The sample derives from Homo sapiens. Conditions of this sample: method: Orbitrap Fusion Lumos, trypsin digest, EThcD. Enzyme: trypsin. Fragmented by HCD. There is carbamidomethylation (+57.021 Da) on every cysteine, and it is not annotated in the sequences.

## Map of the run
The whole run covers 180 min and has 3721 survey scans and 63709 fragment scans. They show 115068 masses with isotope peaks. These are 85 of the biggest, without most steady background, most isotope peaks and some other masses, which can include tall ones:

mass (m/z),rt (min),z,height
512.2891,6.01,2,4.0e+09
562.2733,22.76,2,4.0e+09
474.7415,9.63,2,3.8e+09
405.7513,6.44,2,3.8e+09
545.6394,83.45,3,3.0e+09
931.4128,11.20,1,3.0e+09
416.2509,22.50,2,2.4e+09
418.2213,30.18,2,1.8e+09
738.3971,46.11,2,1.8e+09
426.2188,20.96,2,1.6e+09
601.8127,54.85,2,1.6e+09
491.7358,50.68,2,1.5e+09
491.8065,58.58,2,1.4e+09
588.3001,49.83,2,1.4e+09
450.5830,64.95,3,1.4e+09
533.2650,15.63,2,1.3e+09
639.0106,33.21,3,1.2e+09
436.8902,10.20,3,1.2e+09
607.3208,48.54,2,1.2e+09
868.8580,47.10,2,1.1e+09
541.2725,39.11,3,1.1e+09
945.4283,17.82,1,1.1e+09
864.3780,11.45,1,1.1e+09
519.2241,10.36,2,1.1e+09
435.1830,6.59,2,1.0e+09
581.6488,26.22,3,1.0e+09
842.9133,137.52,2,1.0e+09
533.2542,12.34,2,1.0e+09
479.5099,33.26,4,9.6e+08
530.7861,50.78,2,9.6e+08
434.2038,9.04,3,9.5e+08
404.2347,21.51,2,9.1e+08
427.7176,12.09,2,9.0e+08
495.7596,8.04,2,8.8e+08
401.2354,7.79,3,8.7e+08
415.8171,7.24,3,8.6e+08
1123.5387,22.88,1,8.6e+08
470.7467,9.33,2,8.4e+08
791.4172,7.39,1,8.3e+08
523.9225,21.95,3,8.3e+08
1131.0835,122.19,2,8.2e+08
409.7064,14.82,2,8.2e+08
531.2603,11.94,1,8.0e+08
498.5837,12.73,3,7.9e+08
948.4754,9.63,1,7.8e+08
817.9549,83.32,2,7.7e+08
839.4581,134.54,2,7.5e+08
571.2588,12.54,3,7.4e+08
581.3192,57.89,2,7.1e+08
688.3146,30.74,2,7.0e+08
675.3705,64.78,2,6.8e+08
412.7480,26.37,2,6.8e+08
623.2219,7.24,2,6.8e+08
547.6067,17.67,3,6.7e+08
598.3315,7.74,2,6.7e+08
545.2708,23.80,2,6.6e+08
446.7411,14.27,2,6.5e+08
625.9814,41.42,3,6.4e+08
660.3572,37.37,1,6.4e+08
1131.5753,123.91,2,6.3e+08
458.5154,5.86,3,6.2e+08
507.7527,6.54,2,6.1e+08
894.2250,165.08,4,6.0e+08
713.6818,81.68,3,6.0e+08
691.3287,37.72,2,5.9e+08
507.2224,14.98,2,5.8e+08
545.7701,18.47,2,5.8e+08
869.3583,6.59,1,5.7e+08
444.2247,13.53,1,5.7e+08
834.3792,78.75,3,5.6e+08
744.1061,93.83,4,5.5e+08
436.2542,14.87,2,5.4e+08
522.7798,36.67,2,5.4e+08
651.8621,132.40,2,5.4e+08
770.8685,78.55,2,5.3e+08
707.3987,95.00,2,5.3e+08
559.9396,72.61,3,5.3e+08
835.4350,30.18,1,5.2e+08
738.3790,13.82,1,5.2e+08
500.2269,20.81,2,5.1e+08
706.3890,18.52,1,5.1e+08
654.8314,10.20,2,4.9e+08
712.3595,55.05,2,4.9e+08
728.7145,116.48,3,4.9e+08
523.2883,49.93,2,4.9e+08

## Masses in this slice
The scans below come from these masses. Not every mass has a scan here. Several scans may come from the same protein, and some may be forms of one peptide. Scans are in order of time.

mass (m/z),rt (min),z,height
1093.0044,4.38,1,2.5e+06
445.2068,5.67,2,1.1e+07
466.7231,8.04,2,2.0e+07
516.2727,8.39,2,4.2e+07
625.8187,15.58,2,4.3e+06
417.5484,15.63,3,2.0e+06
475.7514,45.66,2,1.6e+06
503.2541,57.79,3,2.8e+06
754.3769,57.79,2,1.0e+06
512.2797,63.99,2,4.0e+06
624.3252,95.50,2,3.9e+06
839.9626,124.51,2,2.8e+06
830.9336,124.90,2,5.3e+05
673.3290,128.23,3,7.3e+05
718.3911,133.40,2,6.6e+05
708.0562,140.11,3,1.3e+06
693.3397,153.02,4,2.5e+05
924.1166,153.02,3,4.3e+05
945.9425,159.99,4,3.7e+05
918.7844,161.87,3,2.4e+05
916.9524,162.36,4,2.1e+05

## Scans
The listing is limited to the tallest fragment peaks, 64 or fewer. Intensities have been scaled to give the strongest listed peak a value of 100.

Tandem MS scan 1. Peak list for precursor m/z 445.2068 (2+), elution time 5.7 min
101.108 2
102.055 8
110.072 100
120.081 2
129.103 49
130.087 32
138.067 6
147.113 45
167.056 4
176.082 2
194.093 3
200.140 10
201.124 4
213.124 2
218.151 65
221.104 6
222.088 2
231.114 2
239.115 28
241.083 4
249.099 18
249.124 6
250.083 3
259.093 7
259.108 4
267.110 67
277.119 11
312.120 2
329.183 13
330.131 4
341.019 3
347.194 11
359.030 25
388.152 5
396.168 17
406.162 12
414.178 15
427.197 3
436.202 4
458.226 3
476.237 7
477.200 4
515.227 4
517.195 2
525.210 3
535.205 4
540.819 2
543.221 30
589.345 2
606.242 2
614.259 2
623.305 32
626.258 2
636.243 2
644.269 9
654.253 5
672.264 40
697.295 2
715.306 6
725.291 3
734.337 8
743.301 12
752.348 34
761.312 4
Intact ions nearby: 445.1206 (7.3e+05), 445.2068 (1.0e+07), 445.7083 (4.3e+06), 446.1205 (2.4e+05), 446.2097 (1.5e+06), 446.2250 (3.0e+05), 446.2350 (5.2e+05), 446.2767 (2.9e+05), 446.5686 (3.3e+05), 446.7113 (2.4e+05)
Peak identities: immonium K 101.108, immonium E 102.055, immonium H 110.072, immonium F 120.081, y1-H2O+ 129.103, y1-NH3+ 130.087, y1+ 147.113, y2-H2O+ 200.140, y2-NH3+ 201.124, y2+ 218.151, a2+ 239.115, int. EE-H2O 241.083, b2-H2O+ 249.099, int. EF-CO 249.124, int. EE 259.093, int. EF-H2O 259.108, b2+ 267.110, int. EF 277.119, int. EEA-H2O 312.120, y3-H2O+ 329.183, int. EEA 330.131, y3+ 347.194, int. EFE-H2O 388.152, b3-H2O+ 396.168, int. EFE 406.162, b3+ 414.178, precursor-H2O++ 436.202, y4-H2O+ 458.226, y4+ 476.237, int. FEEA 477.200, a4+ 515.227, b4-H2O+ 525.210, int. EFEE 535.205, b4+ 543.221, y5+ 623.305, a5+ 644.269, b5-H2O+ 654.253, b5+ 672.264, a6+ 715.306, b6-H2O+ 725.291, y6-H2O+ 734.337, b6+ 743.301, y6+ 752.348
Leading candidate: HEFEEAK
Probability correct: 0.99
Other contenders: none
From: Mannosyl-oligosaccharide 1,2-alpha-mannosidase IA (MAN1A1, P33908)

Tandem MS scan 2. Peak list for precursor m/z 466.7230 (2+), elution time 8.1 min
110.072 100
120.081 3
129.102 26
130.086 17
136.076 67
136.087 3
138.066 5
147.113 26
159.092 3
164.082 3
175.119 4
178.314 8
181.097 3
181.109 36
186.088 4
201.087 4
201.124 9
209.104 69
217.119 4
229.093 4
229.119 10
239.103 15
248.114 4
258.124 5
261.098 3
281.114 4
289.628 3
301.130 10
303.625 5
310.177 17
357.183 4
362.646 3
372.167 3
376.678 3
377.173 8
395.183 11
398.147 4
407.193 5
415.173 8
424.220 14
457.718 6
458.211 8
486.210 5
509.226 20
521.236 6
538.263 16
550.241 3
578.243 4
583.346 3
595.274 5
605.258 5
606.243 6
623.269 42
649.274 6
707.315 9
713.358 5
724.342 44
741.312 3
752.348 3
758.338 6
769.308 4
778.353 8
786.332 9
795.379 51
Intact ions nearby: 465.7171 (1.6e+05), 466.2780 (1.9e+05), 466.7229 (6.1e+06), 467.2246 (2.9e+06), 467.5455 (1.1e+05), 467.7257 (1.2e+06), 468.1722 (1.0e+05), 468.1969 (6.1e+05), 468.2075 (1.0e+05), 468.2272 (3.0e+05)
Peak identities: immonium H 110.072, y1-H2O+ 129.102, y1-NH3+ 130.086, immonium Y 136.076, y1+ 147.113, immonium W 159.092, a2+ 181.109, b2+ 209.104, int. NN 229.093, int. AW 258.124, int. WN 301.130, b5-NH3++ 303.625, y2+ 310.177, int. AWN 372.167, b3-H2O+ 377.173, b3+ 395.183, y3-NH3+ 407.193, int. WNN 415.173, y3+ 424.220, precursor-H2O++ 457.718, precursor-NH3++ 458.211, int. AWNN 486.210, b4+ 509.226, y4-NH3+ 521.236, y4+ 538.263, a5+ 595.274, b5-H2O+ 605.258, b5-NH3+ 606.243, b5+ 623.269, y5-NH3+ 707.315, y5+ 724.342, a6+ 758.338, b6-NH3+ 769.308, y6-NH3+ 778.353, b6+ 786.332, y6+ 795.379
Leading candidate: HAWNNYK
Probability correct: 0.99
Other contenders: none
From: Mannosyl-oligosaccharide 1,2-alpha-mannosidase IA (MAN1A1, P33908)

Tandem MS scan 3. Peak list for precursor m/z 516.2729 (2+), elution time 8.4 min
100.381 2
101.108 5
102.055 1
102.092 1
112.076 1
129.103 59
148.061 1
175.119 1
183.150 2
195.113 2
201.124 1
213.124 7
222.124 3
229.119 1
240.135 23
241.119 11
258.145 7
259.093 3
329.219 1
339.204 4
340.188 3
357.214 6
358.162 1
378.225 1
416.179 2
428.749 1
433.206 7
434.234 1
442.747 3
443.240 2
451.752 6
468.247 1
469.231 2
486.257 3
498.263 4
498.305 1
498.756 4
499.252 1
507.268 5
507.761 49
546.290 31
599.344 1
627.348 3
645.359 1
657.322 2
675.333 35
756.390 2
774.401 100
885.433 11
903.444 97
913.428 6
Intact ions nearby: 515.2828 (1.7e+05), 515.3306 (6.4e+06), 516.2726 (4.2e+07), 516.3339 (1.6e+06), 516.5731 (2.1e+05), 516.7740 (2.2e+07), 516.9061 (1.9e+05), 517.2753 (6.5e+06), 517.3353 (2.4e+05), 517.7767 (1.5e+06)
Peak identities: a1+ 101.108, immonium E 102.055, y1+ 148.061, int. EV-CO 201.124, int. EV 229.119, b2-H2O+ 240.135, b2-NH3+ 241.119, b2+ 258.145, y2-H2O+ 259.093, a3+ 329.219, b3-H2O+ 339.204, b3-NH3+ 340.188, b3+ 357.214, int. EVE 358.162, b6++ 378.225, y3-NH3+ 416.179, y3+ 433.206, b7-NH3++ 434.234, b7++ 442.747, b4-H2O+ 468.247, b4-NH3+ 469.231, b4+ 486.257, int. VEIR 498.305, precursor-H2O++ 507.268, precursor-NH3++ 507.761, y4+ 546.290, b5+ 599.344, y5-H2O+ 657.322, y5+ 675.333, y6-H2O+ 756.390, y6+ 774.401, y7-H2O+ 885.433, y7+ 903.444
Leading candidate: KEVEIREE
Probability correct: 0.99
Other contenders: none
From: Mannosyl-oligosaccharide 1,2-alpha-mannosidase IA (MAN1A1, P33908)

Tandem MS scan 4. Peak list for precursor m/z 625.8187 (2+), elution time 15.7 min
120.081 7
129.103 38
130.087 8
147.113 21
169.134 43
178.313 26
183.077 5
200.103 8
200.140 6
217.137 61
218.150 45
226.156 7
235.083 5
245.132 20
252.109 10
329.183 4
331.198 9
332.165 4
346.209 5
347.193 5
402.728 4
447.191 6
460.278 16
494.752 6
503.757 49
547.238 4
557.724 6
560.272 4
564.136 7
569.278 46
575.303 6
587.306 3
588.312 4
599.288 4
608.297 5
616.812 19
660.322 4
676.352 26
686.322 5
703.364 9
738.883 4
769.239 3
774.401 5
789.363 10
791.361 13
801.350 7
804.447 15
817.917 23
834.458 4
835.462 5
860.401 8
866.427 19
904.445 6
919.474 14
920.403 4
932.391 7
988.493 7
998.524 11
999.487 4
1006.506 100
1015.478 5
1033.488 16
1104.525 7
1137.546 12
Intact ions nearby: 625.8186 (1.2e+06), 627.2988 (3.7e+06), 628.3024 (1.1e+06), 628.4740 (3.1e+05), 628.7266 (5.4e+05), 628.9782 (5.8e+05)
Peak identities: y1-H2O+ 129.103, y1-NH3+ 130.087, y1+ 147.113, y2-H2O+ 200.140, a2+ 217.137, y2+ 218.150, b2+ 245.132, y3-H2O+ 329.183, b3+ 332.165, y3+ 347.193, y7++ 402.728, b4+ 447.191, y4+ 460.278, y9-H2O++ 494.752, y9++ 503.757, y10-H2O++ 560.272, y10++ 569.278, y5+ 575.303, precursor-H2O++ 616.812, y6+ 676.352, b7+ 791.361, y7+ 804.447, b8+ 904.445, y8+ 919.474, y9-H2O+ 988.493, y9+ 1006.506, b9-H2O+ 1015.478, b9+ 1033.488, b10+ 1104.525, y10+ 1137.546
Leading candidate: LMSDKTDLEAK
Probability correct: 0.99
Other contenders: none
From: Mannosyl-oligosaccharide 1,2-alpha-mannosidase IA (MAN1A1, P33908)

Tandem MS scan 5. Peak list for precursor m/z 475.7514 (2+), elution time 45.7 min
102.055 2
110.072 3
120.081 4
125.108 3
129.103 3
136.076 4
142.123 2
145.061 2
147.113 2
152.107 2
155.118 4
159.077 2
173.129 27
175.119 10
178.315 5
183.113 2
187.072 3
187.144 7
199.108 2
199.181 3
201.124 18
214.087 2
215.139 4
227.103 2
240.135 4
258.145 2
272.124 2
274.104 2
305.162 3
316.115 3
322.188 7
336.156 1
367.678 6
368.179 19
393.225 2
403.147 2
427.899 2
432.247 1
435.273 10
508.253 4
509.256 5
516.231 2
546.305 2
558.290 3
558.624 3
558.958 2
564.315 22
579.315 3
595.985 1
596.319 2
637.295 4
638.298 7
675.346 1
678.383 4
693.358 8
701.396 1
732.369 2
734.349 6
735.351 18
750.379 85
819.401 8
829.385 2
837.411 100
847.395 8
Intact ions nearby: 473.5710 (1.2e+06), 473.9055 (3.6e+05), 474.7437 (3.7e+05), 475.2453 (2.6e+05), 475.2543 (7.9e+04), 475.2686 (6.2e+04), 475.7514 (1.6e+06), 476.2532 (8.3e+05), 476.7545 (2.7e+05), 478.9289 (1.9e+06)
Peak identities: immonium E 102.055, immonium F 120.081, int. SG 145.061, int. GE-CO 159.077, a2+ 173.129, y1+ 175.119, b2-H2O+ 183.113, int. GE 187.072, b2+ 201.124, b3-H2O+ 240.135, b3+ 258.145, int. SGE 274.104, y2-NH3+ 305.162, int. GEE 316.115, y2+ 322.188, int. SGEE 403.147, y3+ 435.273, b5+ 516.231, y4-H2O+ 546.305, y4+ 564.315, y5-H2O+ 675.346, y5+ 693.358, y6-H2O+ 732.369, y6+ 750.379, y7-H2O+ 819.401, y7+ 837.411
Leading candidate: LSGEEIFR
Probability correct: 0.99
Other contenders: none
From: Mannosyl-oligosaccharide 1,2-alpha-mannosidase IA (MAN1A1, P33908)

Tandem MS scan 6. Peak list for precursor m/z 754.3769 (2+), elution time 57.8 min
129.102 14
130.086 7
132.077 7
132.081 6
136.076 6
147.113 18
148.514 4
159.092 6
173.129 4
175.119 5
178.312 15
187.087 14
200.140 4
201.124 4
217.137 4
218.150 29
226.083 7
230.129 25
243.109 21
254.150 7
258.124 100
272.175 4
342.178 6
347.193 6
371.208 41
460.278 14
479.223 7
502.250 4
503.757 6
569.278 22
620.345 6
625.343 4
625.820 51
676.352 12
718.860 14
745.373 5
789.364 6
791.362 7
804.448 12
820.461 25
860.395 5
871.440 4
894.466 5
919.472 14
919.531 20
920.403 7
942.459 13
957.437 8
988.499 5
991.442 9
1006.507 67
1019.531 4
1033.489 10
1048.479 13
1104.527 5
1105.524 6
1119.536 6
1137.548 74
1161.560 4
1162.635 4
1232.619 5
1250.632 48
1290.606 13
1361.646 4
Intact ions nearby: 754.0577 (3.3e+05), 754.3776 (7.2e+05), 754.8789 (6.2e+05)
Relative to scan 4, the neutral mass is about 257.12 Da heavier. The peaks in common include that scan's y4+, y6+, y7+, y8+, y9+, y9++, y10+ and y10++. Shifted by that mass: scan 4's b2+ to 502.250 (b4+ here), b7+ to 1048.479 (b9+ here), b8+ to 1161.560 (b10+ here), b9+ to 1290.606 (b11+ here), b10+ to 1361.646 (b12+ here).
Peak identities: y1-H2O+ 129.102, y1-NH3+ 130.086, y1+ 147.113, immonium W 159.092, y2-H2O+ 200.140, y2-NH3+ 201.124, y2+ 218.150, a2+ 230.129, b2+ 258.124, y3+ 347.193, b3+ 371.208, y4+ 460.278, b4+ 502.250, y9++ 503.757, y10++ 569.278, y11++ 625.820, y6+ 676.352, y12++ 718.860, precursor-H2O++ 745.373, y7+ 804.448, y8+ 919.472, y9-H2O+ 988.499, y9+ 1006.507, b9+ 1048.479, y10-H2O+ 1119.536, y10+ 1137.548, b10+ 1161.560, y11-H2O+ 1232.619, y11+ 1250.632, b11+ 1290.606, b12+ 1361.646
Leading candidate: AWLMSDKTDLEAK
Probability correct: 0.99
Other contenders: none
From: Mannosyl-oligosaccharide 1,2-alpha-mannosidase IA (MAN1A1, P33908)

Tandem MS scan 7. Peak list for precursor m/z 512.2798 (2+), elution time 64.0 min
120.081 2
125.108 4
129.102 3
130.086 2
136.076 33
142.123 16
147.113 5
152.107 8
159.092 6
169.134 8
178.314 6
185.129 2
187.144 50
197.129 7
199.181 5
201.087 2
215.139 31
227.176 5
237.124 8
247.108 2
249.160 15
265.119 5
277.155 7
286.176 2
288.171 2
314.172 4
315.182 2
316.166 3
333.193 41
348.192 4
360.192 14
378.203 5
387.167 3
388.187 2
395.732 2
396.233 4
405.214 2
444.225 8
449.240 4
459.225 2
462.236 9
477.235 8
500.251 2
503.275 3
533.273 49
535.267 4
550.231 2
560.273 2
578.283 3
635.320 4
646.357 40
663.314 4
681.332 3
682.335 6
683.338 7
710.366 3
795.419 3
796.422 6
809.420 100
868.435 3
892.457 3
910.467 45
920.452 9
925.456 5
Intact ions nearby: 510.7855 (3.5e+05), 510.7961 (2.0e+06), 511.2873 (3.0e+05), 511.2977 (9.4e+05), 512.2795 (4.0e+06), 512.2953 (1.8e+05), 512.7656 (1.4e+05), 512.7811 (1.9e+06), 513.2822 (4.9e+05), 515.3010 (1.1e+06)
Peak identities: y1-H2O+ 129.102, y1-NH3+ 130.086, immonium Y 136.076, y1+ 147.113, immonium W 159.092, int. IA 185.129, a2+ 187.144, b2-H2O+ 197.129, int. AE 201.087, b2+ 215.139, int. TY-CO 237.124, int. TY-H2O 247.108, int. YI-CO 249.160, int. TY 265.119, int. YI 277.155, int. IAE 314.172, y2-H2O+ 315.182, y2-NH3+ 316.166, y2+ 333.193, int. YIA 348.192, b3-H2O+ 360.192, b3+ 378.203, int. AEW 387.167, y6++ 405.214, y3-H2O+ 444.225, int. TYIA 449.240, y3+ 462.236, int. YIAE 477.235, int. IAEW 500.251, precursor-H2O++ 503.275, y4+ 533.273, y5+ 646.357, y6+ 809.420, y7-H2O+ 892.457, y7+ 910.467
Leading candidate: LTYIAEWK
Probability correct: 0.99
Other contenders: none
From: Mannosyl-oligosaccharide 1,2-alpha-mannosidase IA (MAN1A1, P33908)

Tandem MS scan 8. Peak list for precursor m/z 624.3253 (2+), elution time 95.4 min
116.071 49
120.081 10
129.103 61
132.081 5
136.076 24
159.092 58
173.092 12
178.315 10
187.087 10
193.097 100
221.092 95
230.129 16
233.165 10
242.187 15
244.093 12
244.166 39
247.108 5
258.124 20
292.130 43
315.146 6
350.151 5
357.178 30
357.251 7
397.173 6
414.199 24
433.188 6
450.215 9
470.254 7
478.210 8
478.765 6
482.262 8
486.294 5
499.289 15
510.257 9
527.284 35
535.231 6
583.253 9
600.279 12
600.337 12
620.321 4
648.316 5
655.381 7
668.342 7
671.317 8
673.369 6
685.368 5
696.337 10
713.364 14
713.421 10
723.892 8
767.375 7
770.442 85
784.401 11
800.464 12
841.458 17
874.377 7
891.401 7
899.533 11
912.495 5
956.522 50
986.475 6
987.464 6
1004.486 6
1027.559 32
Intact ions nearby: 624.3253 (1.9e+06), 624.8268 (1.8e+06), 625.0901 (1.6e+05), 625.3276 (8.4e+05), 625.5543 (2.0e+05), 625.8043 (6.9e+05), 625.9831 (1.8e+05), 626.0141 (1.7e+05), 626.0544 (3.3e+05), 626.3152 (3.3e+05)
Peak identities: y1+ 116.071, immonium Y 136.076, immonium W 159.092, a2+ 193.097, b2+ 221.092, int. AW-CO 230.129, int. LK 242.187, int. NE 244.093, y2+ 244.166, int. AW 258.124, b3+ 292.130, int. AWG 315.146, int. LNE 357.178, y3+ 357.251, int. GLNE 414.199, a4+ 450.215, y8-NH3++ 470.254, b4+ 478.210, y8++ 478.765, y4+ 486.294, b5+ 535.231, y5+ 600.337, a6+ 620.321, b6+ 648.316, y6+ 713.421, y7+ 770.442, b8-NH3+ 874.377, b8+ 891.401, y8+ 956.522, b9-H2O+ 986.475, b9-NH3+ 987.464, b9+ 1004.486, y9+ 1027.559
Leading candidate: GYAWGLNELKP
Probability correct: 0.99
Other contenders: none
From: Mannosyl-oligosaccharide 1,2-alpha-mannosidase IA (MAN1A1, P33908)

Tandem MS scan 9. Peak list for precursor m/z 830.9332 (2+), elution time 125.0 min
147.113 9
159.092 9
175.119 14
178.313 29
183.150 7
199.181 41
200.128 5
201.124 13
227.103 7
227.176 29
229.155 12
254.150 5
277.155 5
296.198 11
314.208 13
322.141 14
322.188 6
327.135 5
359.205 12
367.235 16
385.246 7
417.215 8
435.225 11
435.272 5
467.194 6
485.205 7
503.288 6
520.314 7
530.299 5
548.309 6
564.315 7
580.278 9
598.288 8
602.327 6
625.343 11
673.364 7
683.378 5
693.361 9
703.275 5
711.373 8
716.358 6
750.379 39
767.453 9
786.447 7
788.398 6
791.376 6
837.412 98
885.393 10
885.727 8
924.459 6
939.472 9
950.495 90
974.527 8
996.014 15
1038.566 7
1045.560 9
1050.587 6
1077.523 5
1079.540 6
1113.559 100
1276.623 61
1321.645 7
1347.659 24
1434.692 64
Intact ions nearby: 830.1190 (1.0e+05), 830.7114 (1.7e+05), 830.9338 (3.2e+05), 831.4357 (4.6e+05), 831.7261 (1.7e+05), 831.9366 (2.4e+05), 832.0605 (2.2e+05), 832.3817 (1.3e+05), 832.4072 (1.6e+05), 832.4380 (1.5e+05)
Against scan 5, the neutral mass is about 710.36 Da heavier. The peaks in common include that scan's y1+, y2+, y3+, y4+, y5+, y6+ and y7+.
Peak identities: y1+ 175.119, a2+ 199.181, int. LS 201.124, b2+ 227.176, int. YL 277.155, b3-H2O+ 296.198, b3+ 314.208, int. SAY 322.141, y2+ 322.188, int. YY 327.135, b4-H2O+ 367.235, b4+ 385.246, int. LSAY 435.225, y3+ 435.272, int. SAYY 485.205, a5+ 520.314, b5-H2O+ 530.299, b5+ 548.309, y4+ 564.315, a6+ 683.378, y5+ 693.361, b6+ 711.373, y6+ 750.379, y7+ 837.412, y8+ 950.495, b10-H2O+ 1079.540, y9+ 1113.559, y10+ 1276.623, y11+ 1347.659, y12+ 1434.692
Leading candidate: LLSAYYLSGEEIFR
Probability correct: 0.99
Other contenders: none
From: Mannosyl-oligosaccharide 1,2-alpha-mannosidase IA (MAN1A1, P33908)

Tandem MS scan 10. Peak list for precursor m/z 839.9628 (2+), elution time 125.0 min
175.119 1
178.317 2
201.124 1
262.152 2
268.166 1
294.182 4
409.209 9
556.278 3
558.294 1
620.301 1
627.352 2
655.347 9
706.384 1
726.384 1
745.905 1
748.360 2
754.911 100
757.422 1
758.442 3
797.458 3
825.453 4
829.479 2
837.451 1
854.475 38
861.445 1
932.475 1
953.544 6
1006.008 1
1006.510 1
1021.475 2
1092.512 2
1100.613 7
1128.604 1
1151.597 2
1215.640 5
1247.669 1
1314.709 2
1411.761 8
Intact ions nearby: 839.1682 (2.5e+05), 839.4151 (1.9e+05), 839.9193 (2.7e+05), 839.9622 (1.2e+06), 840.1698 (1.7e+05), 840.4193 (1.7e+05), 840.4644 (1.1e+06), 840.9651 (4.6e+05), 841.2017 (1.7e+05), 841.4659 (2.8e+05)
Peak identities: y1+ 175.119, y2+ 262.152, b3+ 268.166, int. PPV 294.182, int. PPVD 409.209, int. PPVDF 556.278, int. PVDFV 558.294, int. PPVDFV 655.347, y13++ 706.384, b7+ 726.384, y14-H2O++ 745.905, y14++ 754.911, y7+ 757.422, a8+ 797.458, b8+ 825.453, y8-NH3+ 837.451, y8+ 854.475, y9+ 953.544, y10+ 1100.613, y11+ 1215.640, y12+ 1314.709, y13+ 1411.761
Leading candidate: GLPPVDFVPPIGVESR
Probability correct: 0.99
Other contenders: none
From: Mannosyl-oligosaccharide 1,2-alpha-mannosidase IA (MAN1A1, P33908)

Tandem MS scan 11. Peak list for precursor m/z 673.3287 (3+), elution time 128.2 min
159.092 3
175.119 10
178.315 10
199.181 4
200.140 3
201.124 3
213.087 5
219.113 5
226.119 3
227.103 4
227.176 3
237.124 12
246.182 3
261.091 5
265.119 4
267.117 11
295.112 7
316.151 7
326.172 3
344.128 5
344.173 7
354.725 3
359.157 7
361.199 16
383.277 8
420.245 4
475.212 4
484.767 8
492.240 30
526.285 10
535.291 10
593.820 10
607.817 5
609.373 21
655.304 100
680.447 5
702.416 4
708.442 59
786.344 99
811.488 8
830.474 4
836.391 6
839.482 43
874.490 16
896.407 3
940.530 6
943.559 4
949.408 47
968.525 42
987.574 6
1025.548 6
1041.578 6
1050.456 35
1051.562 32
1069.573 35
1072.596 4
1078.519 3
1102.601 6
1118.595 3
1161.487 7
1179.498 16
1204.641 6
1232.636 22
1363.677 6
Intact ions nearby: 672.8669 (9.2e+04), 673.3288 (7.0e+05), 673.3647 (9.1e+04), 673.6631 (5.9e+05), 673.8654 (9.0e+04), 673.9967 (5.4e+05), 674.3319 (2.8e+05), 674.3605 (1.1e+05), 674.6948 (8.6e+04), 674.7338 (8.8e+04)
Peak identities: immonium W 159.092, y1+ 175.119, a2+ 199.181, int. PE 227.103, b2+ 227.176, int. TY-CO 237.124, int. ME 261.091, int. TY 265.119, int. YM-CO 267.117, int. YM 295.112, int. PEV 326.172, y2-NH3+ 344.173, b6++ 354.725, y2+ 361.199, b3+ 383.277, b7++ 420.245, y6++ 475.212, b8++ 484.767, y3+ 492.240, b9-H2O++ 526.285, b9++ 535.291, b10-H2O++ 607.817, b5+ 609.373, y4+ 655.304, a6+ 680.447, b6+ 708.442, y5+ 786.344, a7+ 811.488, b7+ 839.482, y13++ 896.407, a8+ 940.530, y6+ 949.408, b8+ 968.525, a9+ 1041.578, y7+ 1050.456, b9-H2O+ 1051.562, b9+ 1069.573, y8-H2O+ 1161.487, y8+ 1179.498, a10+ 1204.641, b10+ 1232.636, b11+ 1363.677
Leading candidate: ILRPEVMETYMYMWR
Probability correct: 0.99
Other contenders: none
From: Mannosyl-oligosaccharide 1,2-alpha-mannosidase IA (MAN1A1, P33908)

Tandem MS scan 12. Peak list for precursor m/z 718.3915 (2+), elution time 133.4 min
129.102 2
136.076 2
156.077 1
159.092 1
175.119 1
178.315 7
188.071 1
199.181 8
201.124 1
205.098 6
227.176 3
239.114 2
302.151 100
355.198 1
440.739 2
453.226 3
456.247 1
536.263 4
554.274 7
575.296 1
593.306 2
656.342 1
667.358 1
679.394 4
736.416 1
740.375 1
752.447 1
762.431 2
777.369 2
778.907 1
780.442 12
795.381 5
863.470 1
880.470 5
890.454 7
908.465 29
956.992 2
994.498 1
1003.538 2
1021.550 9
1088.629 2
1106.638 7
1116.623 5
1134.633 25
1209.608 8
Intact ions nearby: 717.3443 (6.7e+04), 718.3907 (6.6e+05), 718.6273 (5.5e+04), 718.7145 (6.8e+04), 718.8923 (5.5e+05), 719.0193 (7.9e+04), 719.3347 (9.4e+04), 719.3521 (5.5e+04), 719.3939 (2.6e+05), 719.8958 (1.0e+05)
Peak identities: immonium W 159.092, a2+ 199.181, y1+ 205.098, b2+ 227.176, int. HT 239.114, y2+ 302.151, int. PSGI 355.198, int. PAFH 453.226, int. PAFHT 554.274, y6+ 656.342, b6+ 679.394, a7+ 752.447, b7-H2O+ 762.431, b7+ 780.442, b10-H2O+ 1003.538, b10+ 1021.550, a11+ 1106.638, b11-H2O+ 1116.623, b11+ 1134.633, y11+ 1209.608
Leading candidate: LLPAFHTPSGIPW
Probability correct: 0.99
Other contenders: none
From: Mannosyl-oligosaccharide 1,2-alpha-mannosidase IA (MAN1A1, P33908)

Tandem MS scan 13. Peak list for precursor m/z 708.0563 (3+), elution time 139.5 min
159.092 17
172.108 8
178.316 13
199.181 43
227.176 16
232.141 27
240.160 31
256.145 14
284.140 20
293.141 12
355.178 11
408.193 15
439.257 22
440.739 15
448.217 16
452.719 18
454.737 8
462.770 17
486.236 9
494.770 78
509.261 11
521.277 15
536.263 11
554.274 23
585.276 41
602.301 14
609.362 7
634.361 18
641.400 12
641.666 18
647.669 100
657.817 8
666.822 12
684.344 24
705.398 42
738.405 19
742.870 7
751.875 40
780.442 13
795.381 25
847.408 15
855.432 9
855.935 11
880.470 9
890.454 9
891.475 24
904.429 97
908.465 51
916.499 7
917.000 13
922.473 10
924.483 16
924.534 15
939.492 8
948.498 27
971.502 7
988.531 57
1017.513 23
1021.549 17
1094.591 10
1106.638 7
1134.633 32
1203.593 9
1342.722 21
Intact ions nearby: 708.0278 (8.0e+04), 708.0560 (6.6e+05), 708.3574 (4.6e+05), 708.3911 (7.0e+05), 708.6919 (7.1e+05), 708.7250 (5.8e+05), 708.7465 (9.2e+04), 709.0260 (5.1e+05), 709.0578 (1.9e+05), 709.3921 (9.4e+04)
Compared with scan 12, the neutral mass is about 686.38 Da heavier. Recurring here: that scan's b2+, b7+, b10+ and b11+. Shifted by that mass: scan 12's y1+ to 891.475 (y7+ here), y2+ to 988.531 (y8+ here), y6+ to 1342.722 (y12+ here).
Peak identities: immonium W 159.092, a2+ 199.181, b2+ 227.176, int. PWA 355.178, y3+ 408.193, y8-CH4SO++ 462.770, y8++ 494.770, y4+ 521.277, int. PAFHT 554.274, y5+ 634.361, y6-CH4SO+ 641.400, y6+ 705.398, b7+ 780.442, y15-NH3++ 855.935, y7+ 891.475, y17-CH4SO++ 916.499, y17-CH4SO++ iso1 917.000, y8-CH4SO+ 924.534, y17-H2O++ 939.492, y17++ 948.498, y8-NH3+ 971.502, y8+ 988.531, b10+ 1021.549, a11+ 1106.638, b11+ 1134.633, y12+ 1342.722
Leading candidate: LLPAFHTPSGIPWALLNM(ox)K
Probability correct: 0.99
Other contenders: none
From: Mannosyl-oligosaccharide 1,2-alpha-mannosidase IA (MAN1A1, P33908)

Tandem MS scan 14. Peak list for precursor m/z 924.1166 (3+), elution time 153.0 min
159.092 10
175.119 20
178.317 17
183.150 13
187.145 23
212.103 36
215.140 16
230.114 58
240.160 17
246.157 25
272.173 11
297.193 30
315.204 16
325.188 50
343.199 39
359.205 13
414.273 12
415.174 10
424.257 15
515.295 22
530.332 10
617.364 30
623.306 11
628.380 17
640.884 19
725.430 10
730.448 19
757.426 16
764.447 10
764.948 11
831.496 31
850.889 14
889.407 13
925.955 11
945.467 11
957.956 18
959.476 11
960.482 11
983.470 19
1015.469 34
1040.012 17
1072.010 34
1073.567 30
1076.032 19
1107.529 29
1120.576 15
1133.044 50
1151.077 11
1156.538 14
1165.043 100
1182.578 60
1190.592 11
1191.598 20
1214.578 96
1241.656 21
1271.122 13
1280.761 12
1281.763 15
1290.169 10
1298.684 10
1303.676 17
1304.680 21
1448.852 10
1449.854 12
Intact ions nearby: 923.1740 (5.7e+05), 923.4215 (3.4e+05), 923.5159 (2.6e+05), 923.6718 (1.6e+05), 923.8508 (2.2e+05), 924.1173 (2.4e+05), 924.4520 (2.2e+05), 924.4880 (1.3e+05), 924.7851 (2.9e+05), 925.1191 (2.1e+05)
Peak identities: int. TI-CO 187.145, b3-H2O+ 212.103, int. TI 215.140, b3+ 230.114, a4+ 315.204, b4-H2O+ 325.188, b4+ 343.199, b5-H2O+ 424.257, y5+ 623.306, y13++ 850.889, y7+ 889.407, y15-CH4SO++ 925.955, y15++ 957.956, y16-CH4SO++ 983.470, y16++ 1015.469, y17-CH4SO++ 1040.012, y17++ 1072.010, y18++ 1107.529, y19-CH4SO++ 1133.044, y19-NH3++ 1156.538, y19++ 1165.043, y20-CH4SO++ 1182.578, y20++ 1214.578, y21++ 1271.122
Leading candidate: GATIVDALDTLFIM(ox)EM(ox)KHEFEEAK
Probability correct: 0.90
Other contenders: none
From: Mannosyl-oligosaccharide 1,2-alpha-mannosidase IA (MAN1A1, P33908)

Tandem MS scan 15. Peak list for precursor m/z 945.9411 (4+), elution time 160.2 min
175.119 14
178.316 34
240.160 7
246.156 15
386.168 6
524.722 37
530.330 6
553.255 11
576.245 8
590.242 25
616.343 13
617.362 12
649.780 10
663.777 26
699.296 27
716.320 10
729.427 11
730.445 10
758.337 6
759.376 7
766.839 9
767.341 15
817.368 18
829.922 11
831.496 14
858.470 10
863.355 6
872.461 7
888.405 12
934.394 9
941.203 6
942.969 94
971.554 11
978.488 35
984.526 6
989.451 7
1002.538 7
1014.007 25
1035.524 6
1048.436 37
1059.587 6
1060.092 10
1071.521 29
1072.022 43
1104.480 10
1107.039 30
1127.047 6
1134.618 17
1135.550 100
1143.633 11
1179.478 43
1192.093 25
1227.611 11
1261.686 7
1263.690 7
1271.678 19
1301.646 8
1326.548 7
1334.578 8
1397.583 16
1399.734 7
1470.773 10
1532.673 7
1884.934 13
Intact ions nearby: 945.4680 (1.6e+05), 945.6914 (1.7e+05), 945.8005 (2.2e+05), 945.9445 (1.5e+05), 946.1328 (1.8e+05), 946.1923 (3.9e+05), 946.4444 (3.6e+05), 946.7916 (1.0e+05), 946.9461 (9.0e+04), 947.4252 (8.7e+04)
Peak identities: y1+ 175.119, y2+ 246.156, b10++ 524.722, b11++ 590.242, y6+ 616.343, b12++ 663.777, b13++ 699.296, y7+ 729.427, y15++ 829.922, y8+ 858.470, b7+ 863.355, b8+ 934.394, y17++ 942.969, y9+ 971.554, y18++ 978.488, y19++ 1014.007, b10+ 1048.436, y20++ 1071.521, y20++ iso1 1072.022, y21++ 1107.039, y10+ 1134.618, y22++ 1135.550, b11+ 1179.478, y23++ 1192.093, y24++ 1227.611, y11+ 1271.678, b12+ 1326.548, b13+ 1397.583, y12+ 1399.734, y13+ 1470.773, y17+ 1884.934
Leading candidate: M(ox)GHLTCFAGGMFALGADAAPEGMAQHYLELGAEIAR as its M+1 isotope
Probability correct: 0.98
Other contenders: none
From: Mannosyl-oligosaccharide 1,2-alpha-mannosidase IA (MAN1A1, P33908)

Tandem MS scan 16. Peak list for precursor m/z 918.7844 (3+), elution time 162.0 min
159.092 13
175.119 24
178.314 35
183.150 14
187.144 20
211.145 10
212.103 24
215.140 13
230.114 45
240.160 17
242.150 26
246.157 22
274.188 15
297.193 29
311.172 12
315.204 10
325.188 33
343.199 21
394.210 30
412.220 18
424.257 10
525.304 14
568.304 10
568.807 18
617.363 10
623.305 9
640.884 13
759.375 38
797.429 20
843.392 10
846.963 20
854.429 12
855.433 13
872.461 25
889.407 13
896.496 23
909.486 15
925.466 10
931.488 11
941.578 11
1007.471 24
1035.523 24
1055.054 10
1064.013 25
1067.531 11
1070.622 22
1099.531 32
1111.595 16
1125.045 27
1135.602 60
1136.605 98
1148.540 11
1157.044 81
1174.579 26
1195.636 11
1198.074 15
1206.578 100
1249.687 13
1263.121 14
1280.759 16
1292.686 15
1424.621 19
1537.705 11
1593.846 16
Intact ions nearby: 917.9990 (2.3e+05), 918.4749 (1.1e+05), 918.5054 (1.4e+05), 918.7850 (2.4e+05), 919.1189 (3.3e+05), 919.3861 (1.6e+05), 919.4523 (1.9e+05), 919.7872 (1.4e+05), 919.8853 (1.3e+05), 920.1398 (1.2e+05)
Compared with scan 14, this peptide measures about 16.00 Da lighter. Shared peaks include that scan's b3+, b4+, y5+ and y7+. Moved by the same mass, divided by the ion's charge: that scan's y16++ to 1007.471, y17++ to 1064.013, y18++ to 1099.531, y19++ to 1157.044, y20++ to 1206.578.
Peak identities: b3-H2O+ 212.103, b3+ 230.114, a4+ 315.204, b4-H2O+ 325.188, b4+ 343.199, b5-H2O+ 424.257, y5+ 623.305, y7+ 889.407, y16++ 1007.471, y17++ 1064.013, y18-CH4SO++ 1067.531, y18++ 1099.531, y19-CH4SO++ 1125.045, y9+ 1148.540, y19++ 1157.044, y20-CH4SO++ 1174.579, y20-NH3++ 1198.074, y20++ 1206.578, y21++ 1263.121, y11+ 1424.621, y12+ 1537.705
Leading candidate: GATIVDALDTLFIM(ox)EMKHEFEEAK
Probability correct: 0.80
Other contenders: GATIVDALDTLFIMEM(ox)KHEFEEAK - 0.05
Localization is not certain.
From: Mannosyl-oligosaccharide 1,2-alpha-mannosidase IA (MAN1A1, P33908)

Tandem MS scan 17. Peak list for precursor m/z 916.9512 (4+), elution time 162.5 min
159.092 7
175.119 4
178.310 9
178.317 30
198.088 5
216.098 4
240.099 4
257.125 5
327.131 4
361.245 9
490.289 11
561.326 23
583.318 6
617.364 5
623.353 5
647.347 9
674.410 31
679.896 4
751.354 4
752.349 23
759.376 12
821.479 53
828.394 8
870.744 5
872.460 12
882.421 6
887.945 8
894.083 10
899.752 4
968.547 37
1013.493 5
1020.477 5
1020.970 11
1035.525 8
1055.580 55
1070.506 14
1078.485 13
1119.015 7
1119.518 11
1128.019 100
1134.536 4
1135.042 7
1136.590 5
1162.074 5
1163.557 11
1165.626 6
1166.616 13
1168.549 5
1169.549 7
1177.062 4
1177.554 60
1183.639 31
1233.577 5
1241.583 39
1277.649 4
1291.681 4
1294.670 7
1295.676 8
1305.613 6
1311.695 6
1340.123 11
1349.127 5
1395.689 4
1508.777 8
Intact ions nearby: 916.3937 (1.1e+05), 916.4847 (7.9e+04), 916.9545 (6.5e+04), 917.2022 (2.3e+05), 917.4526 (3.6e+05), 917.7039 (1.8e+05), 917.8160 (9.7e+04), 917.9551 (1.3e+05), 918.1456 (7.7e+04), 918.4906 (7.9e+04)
Peak identities: int. QS-H2O 198.088, int. QS 216.098, int. QQ 257.125, y3+ 361.245, y4+ 490.289, y5+ 561.326, y10-H2O++ 583.318, y11-H2O++ 647.347, y6+ 674.410, b20+++ 752.349, y7+ 821.479, b23+++ 870.744, b16++ 887.945, b24+++ 899.752, y8+ 968.547, b10+ 1020.477, y9+ 1055.580, b19++ 1070.506, b20-H2O++ 1119.015, b20-H2O++ iso1 1119.518, b20++ 1128.019, y10-H2O+ 1165.626, y10-NH3+ 1166.616, b21-H2O++ 1168.549, b21++ 1177.554, y10+ 1183.639, b22++ 1241.583, y11-NH3+ 1294.670, y11-NH3+ iso1 1295.676, b23++ 1305.613, y11+ 1311.695, b24-H2O++ 1340.123, b24++ 1349.127, b13+ 1395.689, b14+ 1508.777
Leading candidate: VN(deam)GGYSGLRDVYLLHESYDDVQQSFFLAETLK
Probability correct: 0.85
Other contenders: anything else - 0.15
From: Mannosyl-oligosaccharide 1,2-alpha-mannosidase IA (MAN1A1, P33908)

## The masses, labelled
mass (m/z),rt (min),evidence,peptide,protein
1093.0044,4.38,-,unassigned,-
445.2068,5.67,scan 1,HEFEEAK,MAN1A1
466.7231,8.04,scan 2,HAWNNYK,MAN1A1
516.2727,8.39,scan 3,KEVEIREE,MAN1A1
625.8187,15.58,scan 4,LMSDKTDLEAK,MAN1A1
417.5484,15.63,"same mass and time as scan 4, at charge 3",LMSDKTDLEAK,MAN1A1
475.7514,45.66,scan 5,LSGEEIFR,MAN1A1
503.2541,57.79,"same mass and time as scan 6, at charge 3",AWLMSDKTDLEAK,MAN1A1
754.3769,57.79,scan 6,AWLMSDKTDLEAK,MAN1A1
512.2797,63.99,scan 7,LTYIAEWK,MAN1A1
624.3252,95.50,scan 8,GYAWGLNELKP,MAN1A1
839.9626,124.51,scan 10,GLPPVDFVPPIGVESR,MAN1A1
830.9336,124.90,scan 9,LLSAYYLSGEEIFR,MAN1A1
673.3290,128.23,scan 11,ILRPEVMETYMYMWR,MAN1A1
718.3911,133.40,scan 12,LLPAFHTPSGIPW,MAN1A1
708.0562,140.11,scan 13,LLPAFHTPSGIPWALLNM(ox)K,MAN1A1
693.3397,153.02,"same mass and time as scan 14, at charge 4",GATIVDALDTLFIM(ox)EM(ox)KHEFEEAK,MAN1A1
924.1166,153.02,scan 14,GATIVDALDTLFIM(ox)EM(ox)KHEFEEAK,MAN1A1
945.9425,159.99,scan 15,M(ox)GHLTCFAGGMFALGADAAPEGMAQHYLELGAEIAR as its M+1 isotope,MAN1A1
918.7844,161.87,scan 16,GATIVDALDTLFIM(ox)EMKHEFEEAK (site uncertain),MAN1A1
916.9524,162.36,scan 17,VN(deam)GGYSGLRDVYLLHESYDDVQQSFFLAETLK,MAN1A1

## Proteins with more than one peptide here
- Scans 1, 2, 3, 4, 5, 6, 7, 8, 9, 10, 11, 12, 13, 14, 15, 16 and 17: 16 peptides of Mannosyl-oligosaccharide 1,2-alpha-mannosidase IA (MAN1A1, P33908). These scans cover residues 170-185, 205-222, 238-261, 289-302, 312-330, 422-434, 456-463, 471-506, 543-557, 581-612 and 646-653 of its 653 residues.